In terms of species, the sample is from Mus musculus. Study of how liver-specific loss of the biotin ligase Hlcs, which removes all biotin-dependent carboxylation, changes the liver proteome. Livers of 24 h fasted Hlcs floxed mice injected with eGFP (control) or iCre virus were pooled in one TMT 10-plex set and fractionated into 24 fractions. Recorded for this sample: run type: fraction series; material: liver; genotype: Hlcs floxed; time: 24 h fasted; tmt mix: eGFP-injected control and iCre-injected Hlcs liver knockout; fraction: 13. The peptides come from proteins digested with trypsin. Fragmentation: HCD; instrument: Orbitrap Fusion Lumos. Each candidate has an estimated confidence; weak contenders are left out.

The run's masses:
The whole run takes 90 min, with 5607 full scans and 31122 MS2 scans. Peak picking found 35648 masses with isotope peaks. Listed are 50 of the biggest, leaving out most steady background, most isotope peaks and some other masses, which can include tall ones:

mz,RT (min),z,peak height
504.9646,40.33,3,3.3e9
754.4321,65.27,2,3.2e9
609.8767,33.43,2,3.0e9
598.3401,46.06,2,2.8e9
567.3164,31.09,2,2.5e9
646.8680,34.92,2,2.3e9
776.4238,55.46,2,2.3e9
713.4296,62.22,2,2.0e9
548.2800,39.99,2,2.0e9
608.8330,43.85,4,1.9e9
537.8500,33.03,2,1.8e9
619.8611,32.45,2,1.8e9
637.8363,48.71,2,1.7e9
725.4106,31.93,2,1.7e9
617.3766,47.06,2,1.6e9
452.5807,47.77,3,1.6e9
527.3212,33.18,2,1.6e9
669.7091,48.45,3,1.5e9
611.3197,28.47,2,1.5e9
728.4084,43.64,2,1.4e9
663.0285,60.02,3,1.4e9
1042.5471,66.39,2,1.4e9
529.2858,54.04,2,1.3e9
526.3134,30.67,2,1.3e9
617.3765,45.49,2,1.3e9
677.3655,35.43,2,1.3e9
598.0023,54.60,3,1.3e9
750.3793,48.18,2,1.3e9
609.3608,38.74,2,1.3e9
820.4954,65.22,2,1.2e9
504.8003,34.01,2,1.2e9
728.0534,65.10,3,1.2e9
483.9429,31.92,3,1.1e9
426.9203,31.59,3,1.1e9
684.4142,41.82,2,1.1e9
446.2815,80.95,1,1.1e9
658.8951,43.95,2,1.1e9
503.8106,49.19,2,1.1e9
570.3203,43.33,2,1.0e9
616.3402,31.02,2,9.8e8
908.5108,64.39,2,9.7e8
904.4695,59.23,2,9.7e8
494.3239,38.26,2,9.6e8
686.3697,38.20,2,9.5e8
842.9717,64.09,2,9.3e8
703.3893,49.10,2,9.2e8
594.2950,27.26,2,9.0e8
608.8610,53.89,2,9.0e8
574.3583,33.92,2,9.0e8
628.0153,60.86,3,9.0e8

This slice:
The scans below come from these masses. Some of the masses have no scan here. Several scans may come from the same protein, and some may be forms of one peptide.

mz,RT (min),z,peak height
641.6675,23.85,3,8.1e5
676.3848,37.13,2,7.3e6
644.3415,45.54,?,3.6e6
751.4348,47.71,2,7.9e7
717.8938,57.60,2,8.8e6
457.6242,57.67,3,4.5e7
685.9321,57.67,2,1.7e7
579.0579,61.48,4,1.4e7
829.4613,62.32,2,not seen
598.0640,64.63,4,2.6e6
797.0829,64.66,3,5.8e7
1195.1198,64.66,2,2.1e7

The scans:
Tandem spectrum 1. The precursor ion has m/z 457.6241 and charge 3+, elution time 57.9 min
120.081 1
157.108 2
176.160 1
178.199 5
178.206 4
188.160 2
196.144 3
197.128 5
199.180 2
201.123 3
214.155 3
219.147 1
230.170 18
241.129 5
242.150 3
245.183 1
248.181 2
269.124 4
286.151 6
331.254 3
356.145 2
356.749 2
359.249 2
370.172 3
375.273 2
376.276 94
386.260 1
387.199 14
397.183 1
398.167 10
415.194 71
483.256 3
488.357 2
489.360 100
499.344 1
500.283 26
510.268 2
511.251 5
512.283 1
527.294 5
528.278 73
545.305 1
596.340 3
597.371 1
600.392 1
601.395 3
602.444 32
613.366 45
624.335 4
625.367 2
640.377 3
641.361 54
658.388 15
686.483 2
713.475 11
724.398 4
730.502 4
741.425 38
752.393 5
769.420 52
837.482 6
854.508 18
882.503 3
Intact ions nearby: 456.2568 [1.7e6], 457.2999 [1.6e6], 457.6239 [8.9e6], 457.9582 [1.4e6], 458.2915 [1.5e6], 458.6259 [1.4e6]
Best candidate: REEILQILK[TMT6plex]
P(correct): 99%
Source protein: Microsomal triglyceride transfer protein large subunit (Mttp, O08601)
Assignments:
ion	m/z
y1	376.276
y2	489.360
y2++	245.183
y3	602.444
y4	730.502
b2	286.151
b3	415.194
b4	528.278
b5	641.361
b6	769.420
b7	882.503
y1-NH3	359.249
y4-NH3	713.475
b2-NH3	269.124
b3-H2O	397.183
b3-NH3	398.167
b4-H2O	510.268
b4-NH3	511.251
b5-NH3	624.335
b6-NH3	752.393
a3	387.199
a4	500.283
a5	613.366
a6	741.425
a7	854.508
LQ-CO internal	214.155
LQ internal	242.150
intact tag	230.170

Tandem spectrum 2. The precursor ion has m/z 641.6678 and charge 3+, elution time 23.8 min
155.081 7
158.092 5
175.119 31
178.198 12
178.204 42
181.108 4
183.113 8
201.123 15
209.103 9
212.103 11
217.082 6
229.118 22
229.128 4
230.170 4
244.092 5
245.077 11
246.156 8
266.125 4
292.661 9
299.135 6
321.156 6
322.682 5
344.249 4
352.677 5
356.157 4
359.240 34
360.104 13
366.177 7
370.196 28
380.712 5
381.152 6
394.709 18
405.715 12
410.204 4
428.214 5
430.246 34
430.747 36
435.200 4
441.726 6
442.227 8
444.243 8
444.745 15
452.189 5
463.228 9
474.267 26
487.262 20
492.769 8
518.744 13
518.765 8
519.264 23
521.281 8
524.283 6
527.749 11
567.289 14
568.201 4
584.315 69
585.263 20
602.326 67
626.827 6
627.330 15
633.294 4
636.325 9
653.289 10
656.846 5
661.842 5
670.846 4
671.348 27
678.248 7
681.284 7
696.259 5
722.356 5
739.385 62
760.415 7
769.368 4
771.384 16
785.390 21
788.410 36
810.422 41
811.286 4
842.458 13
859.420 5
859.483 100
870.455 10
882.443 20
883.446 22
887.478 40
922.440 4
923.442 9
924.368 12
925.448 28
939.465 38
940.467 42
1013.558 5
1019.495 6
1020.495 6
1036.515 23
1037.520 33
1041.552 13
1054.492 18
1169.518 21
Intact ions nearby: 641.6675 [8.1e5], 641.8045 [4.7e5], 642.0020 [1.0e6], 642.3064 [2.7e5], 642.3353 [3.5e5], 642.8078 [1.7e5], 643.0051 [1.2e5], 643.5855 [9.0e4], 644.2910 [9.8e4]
Best candidate: [TMT6plex]-REESGVPGPNSPPTNR
P(correct): 99%
Source protein: Equilibrative nucleoside transporter 1 (Slc29a1, Q9JIM1)
Assignments:
ion	m/z
y1	175.119
y4	487.262
y5	584.315
y5++	292.661
y6	671.348
y7	785.390
y8	882.443
y8++	441.726
y9	939.465
y10	1036.515
y10++	518.765
y15++	769.368
b3++	322.682
b5	788.410
b5++	394.709
b6	887.478
b6++	444.243
b7++	492.769
b8	1041.552
b8++	521.281
b10++	626.827
y1-NH3	158.092
y5-NH3	567.289
y9-NH3	922.440
y10-NH3	1019.495
b3-NH3	627.330
b5-NH3	771.384
b6-NH3	870.455
a5	760.415
a6	859.483
a8	1013.558
PNS internal	299.135
GPNS internal	356.157
PGPN internal	366.177
PPTN internal	410.204
intact tag	230.170
y8 iso1	883.446
y9 iso1	940.467
y10-NH3 iso1	1020.495

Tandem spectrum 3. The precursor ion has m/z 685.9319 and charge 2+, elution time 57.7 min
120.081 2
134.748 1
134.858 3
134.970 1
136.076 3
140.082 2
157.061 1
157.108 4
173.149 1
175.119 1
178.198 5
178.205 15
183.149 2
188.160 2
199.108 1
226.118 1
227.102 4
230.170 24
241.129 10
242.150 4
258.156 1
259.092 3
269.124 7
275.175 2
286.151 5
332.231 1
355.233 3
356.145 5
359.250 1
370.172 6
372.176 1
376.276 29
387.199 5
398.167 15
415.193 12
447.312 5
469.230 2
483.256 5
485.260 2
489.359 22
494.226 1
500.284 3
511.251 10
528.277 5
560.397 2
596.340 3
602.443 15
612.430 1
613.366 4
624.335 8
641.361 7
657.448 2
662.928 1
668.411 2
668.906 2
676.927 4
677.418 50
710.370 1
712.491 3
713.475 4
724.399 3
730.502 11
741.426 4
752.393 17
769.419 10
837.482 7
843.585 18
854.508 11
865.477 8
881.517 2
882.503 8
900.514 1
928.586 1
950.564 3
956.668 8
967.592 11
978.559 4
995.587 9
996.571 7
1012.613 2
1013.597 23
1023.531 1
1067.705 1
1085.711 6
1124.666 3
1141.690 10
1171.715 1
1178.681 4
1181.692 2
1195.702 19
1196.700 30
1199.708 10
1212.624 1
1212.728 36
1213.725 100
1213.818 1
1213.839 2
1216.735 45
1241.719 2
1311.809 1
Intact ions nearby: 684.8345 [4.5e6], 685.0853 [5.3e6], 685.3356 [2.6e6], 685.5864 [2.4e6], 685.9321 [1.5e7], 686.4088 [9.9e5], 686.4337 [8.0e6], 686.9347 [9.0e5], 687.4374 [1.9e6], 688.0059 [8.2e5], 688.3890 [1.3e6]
Same neutral mass as scan 1, in a different charge state and at about the same time. Shared peaks include scan 1's b4, b5, b6, b7, y1, y2, y3 and y4.
Best candidate: REEILQILK[TMT6plex]
P(correct): 99%
Source protein: Microsomal triglyceride transfer protein large subunit (Mttp, O08601)
Assignments:
ion	m/z
y1	376.276
y2	489.359
y3	602.443
y4	730.502
y5	843.585
y6	956.668
y7	1085.711
b2	286.151
b3	415.193
b4	528.277
b5	641.361
b6	769.419
b7	882.503
b8	995.587
y1-NH3	359.250
y4-H2O	712.491
y4-NH3	713.475
y7-H2O	1067.705
b2-NH3	269.124
b3-NH3	398.167
b4-NH3	511.251
b5-NH3	624.335
b6-NH3	752.393
b7-NH3	865.477
b8-NH3	978.559
a2	258.156
a3	387.199
a4	500.284
a5	613.366
a6	741.426
a7	854.508
a8	967.592
prec-H2O++	676.927
prec-NH3++	677.418
ILQ internal	355.233
EEI internal	372.176
EEIL internal	485.260
intact tag	230.170

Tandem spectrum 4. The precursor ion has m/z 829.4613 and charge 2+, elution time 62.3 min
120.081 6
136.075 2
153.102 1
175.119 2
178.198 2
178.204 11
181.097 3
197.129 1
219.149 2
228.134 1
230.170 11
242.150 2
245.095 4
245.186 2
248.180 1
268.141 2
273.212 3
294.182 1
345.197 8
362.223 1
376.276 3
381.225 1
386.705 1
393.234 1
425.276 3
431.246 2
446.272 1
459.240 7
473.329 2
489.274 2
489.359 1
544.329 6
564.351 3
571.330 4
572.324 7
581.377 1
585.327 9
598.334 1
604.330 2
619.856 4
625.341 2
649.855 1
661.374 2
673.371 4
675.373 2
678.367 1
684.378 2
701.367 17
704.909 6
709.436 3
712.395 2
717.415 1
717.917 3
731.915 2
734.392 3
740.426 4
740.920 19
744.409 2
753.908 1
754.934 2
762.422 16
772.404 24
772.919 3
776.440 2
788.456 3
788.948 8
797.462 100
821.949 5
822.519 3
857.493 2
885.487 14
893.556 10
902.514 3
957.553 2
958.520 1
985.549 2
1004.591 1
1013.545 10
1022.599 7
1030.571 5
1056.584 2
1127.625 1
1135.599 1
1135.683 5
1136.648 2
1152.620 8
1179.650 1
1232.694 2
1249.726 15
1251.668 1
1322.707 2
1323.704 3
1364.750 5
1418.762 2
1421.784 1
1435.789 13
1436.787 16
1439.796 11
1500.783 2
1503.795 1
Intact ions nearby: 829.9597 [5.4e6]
Best candidate: [TMT6plex]-DNLEALQRPM[Oxidation]LL
P(correct): 98%
Source protein: Microsomal triglyceride transfer protein large subunit (Mttp, O08601)
Assignments:
ion	m/z
y2	245.186
y4	489.274
y8	957.553
b1	345.197
b2	459.240
b3	572.324
b4	701.367
b5	772.404
b6	885.487
b7	1013.545
b8++	585.327
y4-CH4SO	425.276
y5-CH4SO	581.377
y6-CH4SO	709.436
y7-CH4SO	822.519
y8-CH4SO	893.556
y9-CH4SO	1022.599
y10-CH4SO	1135.683
y11-CH4SO	1249.726
b8-NH3	1152.620
b9-NH3++	625.341
a2	431.246
a3	544.329
a4	673.371
a5	744.409
a6	857.493
a7	985.549
prec-CH4SO++	797.462
intact tag	230.170

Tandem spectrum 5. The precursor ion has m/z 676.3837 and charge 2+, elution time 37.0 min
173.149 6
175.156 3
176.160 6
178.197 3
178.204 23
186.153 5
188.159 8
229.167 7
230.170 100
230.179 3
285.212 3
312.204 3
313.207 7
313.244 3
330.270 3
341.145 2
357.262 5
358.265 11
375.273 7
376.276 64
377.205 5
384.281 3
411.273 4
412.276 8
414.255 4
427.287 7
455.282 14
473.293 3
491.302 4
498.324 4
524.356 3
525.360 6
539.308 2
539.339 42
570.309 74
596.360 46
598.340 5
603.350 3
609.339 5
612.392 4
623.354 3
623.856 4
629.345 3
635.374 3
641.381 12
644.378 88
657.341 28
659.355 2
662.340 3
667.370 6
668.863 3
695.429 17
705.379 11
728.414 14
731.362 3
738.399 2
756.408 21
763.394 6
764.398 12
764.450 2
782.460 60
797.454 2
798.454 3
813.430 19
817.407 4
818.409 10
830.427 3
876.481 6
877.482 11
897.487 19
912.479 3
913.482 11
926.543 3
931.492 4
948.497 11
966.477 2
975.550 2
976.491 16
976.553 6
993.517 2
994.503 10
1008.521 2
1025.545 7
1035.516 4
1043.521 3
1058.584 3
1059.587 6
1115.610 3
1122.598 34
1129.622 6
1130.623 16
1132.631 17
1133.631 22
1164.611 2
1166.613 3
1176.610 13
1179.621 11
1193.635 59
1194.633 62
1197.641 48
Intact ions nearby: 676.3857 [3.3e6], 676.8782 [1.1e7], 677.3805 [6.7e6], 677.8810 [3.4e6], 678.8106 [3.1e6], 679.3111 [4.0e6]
Best candidate: [TMT6plex]-PQDSVGYK[TMT6plex]
P(correct): 99%
Source protein: Microsomal triglyceride transfer protein large subunit (Mttp, O08601)
Assignments:
ion	m/z
y1	376.276
y2	539.339
y3	596.360
y4	695.429
y5	782.460
y6	897.487
y7	1025.545
b2	455.282
b3	570.309
b4	657.341
b5	756.408
b6	813.430
b7	976.491
y1-H2O	358.265
y5-H2O	764.450
y7-NH3	1008.521
b5-H2O	738.399
a2	427.287
a4	629.345
a5	728.414
a7	948.497
intact tag	230.170

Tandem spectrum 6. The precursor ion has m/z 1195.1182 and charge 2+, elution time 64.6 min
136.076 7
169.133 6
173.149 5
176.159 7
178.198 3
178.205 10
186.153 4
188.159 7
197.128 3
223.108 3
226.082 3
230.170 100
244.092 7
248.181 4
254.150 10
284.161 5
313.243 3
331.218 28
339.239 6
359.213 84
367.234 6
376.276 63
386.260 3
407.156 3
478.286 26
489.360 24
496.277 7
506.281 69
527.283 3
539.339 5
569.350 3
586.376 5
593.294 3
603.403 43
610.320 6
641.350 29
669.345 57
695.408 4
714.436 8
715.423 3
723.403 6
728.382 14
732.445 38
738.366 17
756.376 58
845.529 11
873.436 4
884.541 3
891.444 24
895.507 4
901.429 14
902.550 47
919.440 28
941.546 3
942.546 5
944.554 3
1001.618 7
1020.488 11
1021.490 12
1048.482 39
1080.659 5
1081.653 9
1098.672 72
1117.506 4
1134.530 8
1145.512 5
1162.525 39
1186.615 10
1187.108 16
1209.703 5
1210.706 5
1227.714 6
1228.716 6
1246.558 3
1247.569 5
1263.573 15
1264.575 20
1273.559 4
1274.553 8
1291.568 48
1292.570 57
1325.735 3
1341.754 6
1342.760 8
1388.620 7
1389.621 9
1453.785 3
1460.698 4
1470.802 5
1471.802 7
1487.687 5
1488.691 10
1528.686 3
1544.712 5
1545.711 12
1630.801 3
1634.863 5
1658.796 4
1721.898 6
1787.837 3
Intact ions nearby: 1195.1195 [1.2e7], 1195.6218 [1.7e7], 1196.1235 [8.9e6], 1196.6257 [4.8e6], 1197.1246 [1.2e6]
Best candidate: [TMT6plex]-EFYSYENEPVGIENLK[TMT6plex]
P(correct): 99%
Source protein: Microsomal triglyceride transfer protein large subunit (Mttp, O08601)
Assignments:
ion	m/z
y1	376.276
y2	489.360
y3	603.403
y4	732.445
y5	845.529
y6	902.550
y7	1001.618
y8	1098.672
y9	1227.714
y10	1341.754
y11	1470.802
b1	359.213
b2	506.281
b3	669.345
b4	756.376
b5	919.440
b6	1048.482
b7	1162.525
b8	1291.568
b9	1388.620
b10	1487.687
b11	1544.712
y3-NH3	586.376
y4-H2O	714.436
y4-NH3	715.423
y6-H2O	884.541
y8-H2O	1080.659
y8-NH3	1081.653
y9-H2O	1209.703
y11-NH3	1453.785
b4-H2O	738.366
b5-H2O	901.429
b8-H2O	1273.559
a1	331.218
a2	478.286
a3	641.350
a4	728.382
a5	891.444
a6	1020.488
a7	1134.530
a8	1263.573
prec-NH3++	1186.615
PV-CO internal	169.133
PV internal	197.128
EN-H2O internal	226.082
EN internal	244.092
PVG internal	254.150
PVGI internal	367.234
YEN internal	407.156
PVGIE internal	496.277
PVGIEN internal	610.320
immonium Y	136.076
intact tag	230.170
a6 iso1	1021.490
prec-NH3++ iso1	1187.108
y9-H2O iso1	1210.706
y9 iso1	1228.716
a8 iso1	1264.575
b8 iso1	1292.570
y10 iso1	1342.760
b9 iso1	1389.621
y11 iso1	1471.802

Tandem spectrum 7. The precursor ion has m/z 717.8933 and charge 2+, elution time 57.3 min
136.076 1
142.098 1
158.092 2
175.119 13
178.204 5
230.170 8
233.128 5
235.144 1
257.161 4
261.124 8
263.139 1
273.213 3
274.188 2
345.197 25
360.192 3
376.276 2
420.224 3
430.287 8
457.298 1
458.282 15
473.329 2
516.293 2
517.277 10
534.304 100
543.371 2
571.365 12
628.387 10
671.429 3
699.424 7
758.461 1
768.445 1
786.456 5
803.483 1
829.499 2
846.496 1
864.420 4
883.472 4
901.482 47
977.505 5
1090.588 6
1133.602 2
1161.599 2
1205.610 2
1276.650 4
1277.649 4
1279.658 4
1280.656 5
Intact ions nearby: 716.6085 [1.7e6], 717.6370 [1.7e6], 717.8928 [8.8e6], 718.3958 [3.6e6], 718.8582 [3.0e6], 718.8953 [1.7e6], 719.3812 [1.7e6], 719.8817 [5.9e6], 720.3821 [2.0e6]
Best candidate: [TMT6plex]-DILGASDPYVR
P(correct): 99%
Source protein: E3 ubiquitin-protein ligase NEDD4 (Nedd4, P46935)
Assignments:
ion	m/z
y1	175.119
y2	274.188
y4	534.304
y8	864.420
y9	977.505
y10	1090.588
b1	345.197
b2	458.282
b3	571.365
b4	628.387
b5	699.424
b6	786.456
b7	901.482
b9	1161.599
y1-NH3	158.092
y2-NH3	257.161
y3-NH3	420.224
y4-H2O	516.293
y4-NH3	517.277
b6-H2O	768.445
b7-H2O	883.472
a2	430.287
a3	543.371
a5	671.429
a6	758.461
a9	1133.602
PY-CO internal	233.128
YV-CO internal	235.144
PY internal	261.124
YV internal	263.139
PYV internal	360.192
immonium Y	136.076
intact tag	230.170

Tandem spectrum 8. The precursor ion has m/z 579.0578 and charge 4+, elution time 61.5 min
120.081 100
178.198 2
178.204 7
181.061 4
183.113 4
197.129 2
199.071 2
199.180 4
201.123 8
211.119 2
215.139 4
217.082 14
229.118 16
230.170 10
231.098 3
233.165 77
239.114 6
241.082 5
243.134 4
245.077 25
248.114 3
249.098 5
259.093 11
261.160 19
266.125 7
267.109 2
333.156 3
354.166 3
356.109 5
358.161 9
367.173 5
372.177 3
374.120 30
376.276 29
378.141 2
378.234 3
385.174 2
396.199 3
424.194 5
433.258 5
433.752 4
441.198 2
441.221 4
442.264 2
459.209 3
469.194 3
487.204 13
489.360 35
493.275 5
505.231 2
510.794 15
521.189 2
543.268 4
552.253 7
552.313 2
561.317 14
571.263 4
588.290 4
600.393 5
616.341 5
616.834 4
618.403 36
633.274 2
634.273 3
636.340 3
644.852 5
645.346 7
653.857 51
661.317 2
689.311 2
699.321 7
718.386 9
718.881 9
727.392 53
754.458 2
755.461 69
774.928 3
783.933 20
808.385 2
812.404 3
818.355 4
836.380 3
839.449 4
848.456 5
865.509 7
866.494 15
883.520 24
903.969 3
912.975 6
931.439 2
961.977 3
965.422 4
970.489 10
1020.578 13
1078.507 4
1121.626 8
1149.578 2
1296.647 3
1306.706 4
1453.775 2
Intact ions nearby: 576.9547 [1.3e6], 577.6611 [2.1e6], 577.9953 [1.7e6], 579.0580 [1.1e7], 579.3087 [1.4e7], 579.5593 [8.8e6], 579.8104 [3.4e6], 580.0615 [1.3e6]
Best candidate: FIIDEELFGQTHQHELK[TMT6plex]
P(correct): 99%
Source protein: E3 ubiquitin-protein ligase NEDD4 (Nedd4, P46935)
Assignments:
ion	m/z
y1	376.276
y2	489.360
y3	618.403
y4	755.461
y4++	378.234
y5	883.520
y5++	442.264
y6	1020.578
y6++	510.794
y7	1121.626
y7++	561.317
y9	1306.706
y9++	653.857
y10	1453.775
y10++	727.392
y11++	783.933
y12++	848.456
y13++	912.975
y14++	970.489
b2	261.160
y3-H2O	600.393
y5-H2O	865.509
y5-NH3	866.494
y5-H2O++	433.258
y5-NH3++	433.752
y7-H2O++	552.313
y8-H2O++	616.341
y8-NH3++	616.834
y9-H2O++	644.852
y9-NH3++	645.346
y10-H2O++	718.386
y10-NH3++	718.881
y11-H2O++	774.928
y12-H2O++	839.449
y13-H2O++	903.969
y14-NH3++	961.977
a2	233.165
ID-CO internal	201.123
TH-CO internal	211.119
EL-CO internal	215.139
DE-CO internal	217.082
ID internal	229.118
EE-CO internal	231.098
TH internal	239.114
EE-H2O internal	241.082
EL internal	243.134
DE internal	245.077
HE-H2O internal	249.098
EE internal	259.093
HQ internal	266.125
HE internal	267.109
FGQ internal	333.156
EEL-H2O internal	354.166
DEE-H2O internal	356.109
IDE internal	358.161
QTH internal	367.173
EEL internal	372.177
DEE internal	374.120
GQTH internal	424.194
IDEE internal	487.204
immonium F	120.081
intact tag	230.170

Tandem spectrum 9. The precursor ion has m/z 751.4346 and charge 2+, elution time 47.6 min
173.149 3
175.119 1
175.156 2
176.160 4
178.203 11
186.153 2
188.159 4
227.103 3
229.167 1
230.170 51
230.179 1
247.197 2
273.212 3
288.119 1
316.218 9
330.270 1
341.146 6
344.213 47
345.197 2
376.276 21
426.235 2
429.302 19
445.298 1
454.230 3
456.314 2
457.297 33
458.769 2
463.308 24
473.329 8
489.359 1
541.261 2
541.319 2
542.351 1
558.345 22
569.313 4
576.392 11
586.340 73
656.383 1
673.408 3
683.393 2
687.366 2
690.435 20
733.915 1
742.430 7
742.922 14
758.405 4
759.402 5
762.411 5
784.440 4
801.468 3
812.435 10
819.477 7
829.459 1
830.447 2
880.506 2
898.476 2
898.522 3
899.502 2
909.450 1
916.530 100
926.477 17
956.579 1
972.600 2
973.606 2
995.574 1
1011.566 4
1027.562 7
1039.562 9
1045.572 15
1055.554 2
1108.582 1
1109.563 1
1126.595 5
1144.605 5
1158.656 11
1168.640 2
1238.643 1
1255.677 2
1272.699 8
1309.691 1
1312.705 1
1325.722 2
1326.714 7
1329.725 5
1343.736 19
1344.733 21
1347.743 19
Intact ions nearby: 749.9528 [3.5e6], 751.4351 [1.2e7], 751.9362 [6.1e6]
Best candidate: [TMT6plex]-NLEPENLSK[TMT6plex]
P(correct): 99%
Source protein: Microsomal triglyceride transfer protein large subunit (Mttp, O08601)
Assignments:
ion	m/z
y1	376.276
y2	463.308
y3	576.392
y4	690.435
y5	819.477
y6	916.530
y6++	458.769
y7	1045.572
y8	1158.656
b1	344.213
b2	457.297
b3	586.340
b4	683.393
b5	812.435
b6	926.477
b7	1039.562
b8	1126.595
y2-H2O	445.298
y4-NH3	673.408
y5-H2O	801.468
y6-H2O	898.522
y6-NH3	899.502
y7-H2O	1027.562
b3-NH3	569.313
b6-NH3	909.450
b8-H2O	1108.582
b8-NH3	1109.563
a1	316.218
a2	429.302
a3	558.345
a5	784.440
a7	1011.566
prec-H2O++	742.430
prec-NH3++	742.922
EP internal	227.103
PEN internal	341.146
PENL internal	454.230
PENLS internal	541.261
intact tag	230.170

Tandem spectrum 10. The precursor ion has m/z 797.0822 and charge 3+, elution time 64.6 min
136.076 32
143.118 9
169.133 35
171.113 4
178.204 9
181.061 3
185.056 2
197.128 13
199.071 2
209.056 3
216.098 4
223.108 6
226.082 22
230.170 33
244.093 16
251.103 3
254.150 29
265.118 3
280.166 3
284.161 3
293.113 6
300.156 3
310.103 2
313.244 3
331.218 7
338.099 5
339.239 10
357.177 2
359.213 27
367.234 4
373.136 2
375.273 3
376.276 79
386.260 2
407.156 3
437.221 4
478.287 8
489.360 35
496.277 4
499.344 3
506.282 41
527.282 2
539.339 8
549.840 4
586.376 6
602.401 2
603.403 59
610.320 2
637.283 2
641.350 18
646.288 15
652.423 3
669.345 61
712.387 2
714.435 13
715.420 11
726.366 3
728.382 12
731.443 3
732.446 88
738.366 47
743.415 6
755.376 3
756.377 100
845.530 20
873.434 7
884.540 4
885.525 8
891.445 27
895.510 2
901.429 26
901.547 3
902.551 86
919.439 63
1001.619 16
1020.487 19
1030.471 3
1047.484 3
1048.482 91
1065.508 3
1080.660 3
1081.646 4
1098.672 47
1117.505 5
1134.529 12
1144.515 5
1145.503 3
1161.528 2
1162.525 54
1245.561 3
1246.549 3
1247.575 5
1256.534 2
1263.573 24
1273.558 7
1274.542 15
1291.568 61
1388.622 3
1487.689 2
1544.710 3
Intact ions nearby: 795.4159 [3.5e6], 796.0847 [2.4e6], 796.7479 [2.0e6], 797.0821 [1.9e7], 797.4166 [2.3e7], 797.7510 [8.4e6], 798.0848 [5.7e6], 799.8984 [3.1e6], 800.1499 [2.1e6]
Same neutral mass as scan 6, at another charge and at about the same time. The peaks in common include that scan's y1, y2, y3, y4, y5, y6, y7 and y8.
Best candidate: [TMT6plex]-EFYSYENEPVGIENLK[TMT6plex]
P(correct): 99%
Source protein: Microsomal triglyceride transfer protein large subunit (Mttp, O08601)
Assignments:
ion	m/z
y1	376.276
y2	489.360
y3	603.403
y4	732.446
y5	845.530
y6	902.551
y7	1001.619
y8	1098.672
y8++	549.840
b1	359.213
b2	506.282
b3	669.345
b4	756.377
b5	919.439
b6	1048.482
b7	1162.525
b8	1291.568
b9	1388.622
b10	1487.689
b11	1544.710
y3-NH3	586.376
y4-H2O	714.435
y4-NH3	715.420
y6-H2O	884.540
y6-NH3	885.525
y8-H2O	1080.660
y8-NH3	1081.646
b4-H2O	738.366
b5-H2O	901.429
b6-H2O	1030.471
b7-H2O	1144.515
b7-NH3	1145.503
b8-H2O	1273.558
b8-NH3	1274.542
a1	331.218
a2	478.287
a3	641.350
a4	728.382
a5	891.445
a6	1020.487
a7	1134.529
a8	1263.573
GI-CO internal	143.118
PV-CO internal	169.133
GI internal	171.113
PV internal	197.128
EN-CO internal	216.098
YS-CO internal	223.108
EN-H2O internal	226.082
EN internal	244.093
YS internal	251.103
PVG internal	254.150
YE-CO internal	265.118
YE internal	293.113
GIE internal	300.156
IEN internal	357.177
PVGI internal	367.234
ENE internal	373.136
YEN internal	407.156
PVGIE internal	496.277
PVGIEN internal	610.320
immonium Y	136.076
intact tag	230.170

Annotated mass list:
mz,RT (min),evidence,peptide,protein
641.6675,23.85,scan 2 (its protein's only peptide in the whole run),[TMT6plex]-REESGVPGPNSPPTNR,Slc29a1 (rests on one peptide)
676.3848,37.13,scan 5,[TMT6plex]-PQDSVGYK[TMT6plex],Mttp
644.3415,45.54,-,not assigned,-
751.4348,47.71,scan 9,[TMT6plex]-NLEPENLSK[TMT6plex],Mttp
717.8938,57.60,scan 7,[TMT6plex]-DILGASDPYVR,Nedd4
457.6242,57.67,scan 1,REEILQILK[TMT6plex],Mttp
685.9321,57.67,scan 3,REEILQILK[TMT6plex],Mttp
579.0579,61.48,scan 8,FIIDEELFGQTHQHELK[TMT6plex],Nedd4
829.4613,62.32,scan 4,[TMT6plex]-DNLEALQRPM[Oxidation]LL,Mttp
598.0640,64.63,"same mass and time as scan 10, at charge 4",[TMT6plex]-EFYSYENEPVGIENLK[TMT6plex],Mttp
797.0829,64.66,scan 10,[TMT6plex]-EFYSYENEPVGIENLK[TMT6plex],Mttp
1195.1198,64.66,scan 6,[TMT6plex]-EFYSYENEPVGIENLK[TMT6plex],Mttp

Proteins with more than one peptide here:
- Scans 1, 3, 4, 5, 6, 9 and 10: 5 peptides of Microsomal triglyceride transfer protein large subunit (Mttp, O08601). These scans cover residues 51-58, 114-125, 134-149, 314-322 and 341-349 of its 894 residues.
- Scans 7 and 8: 2 peptides of E3 ubiquitin-protein ligase NEDD4 (Nedd4, P46935). These scans cover residues 94-104 and 687-703 of its 887 residues.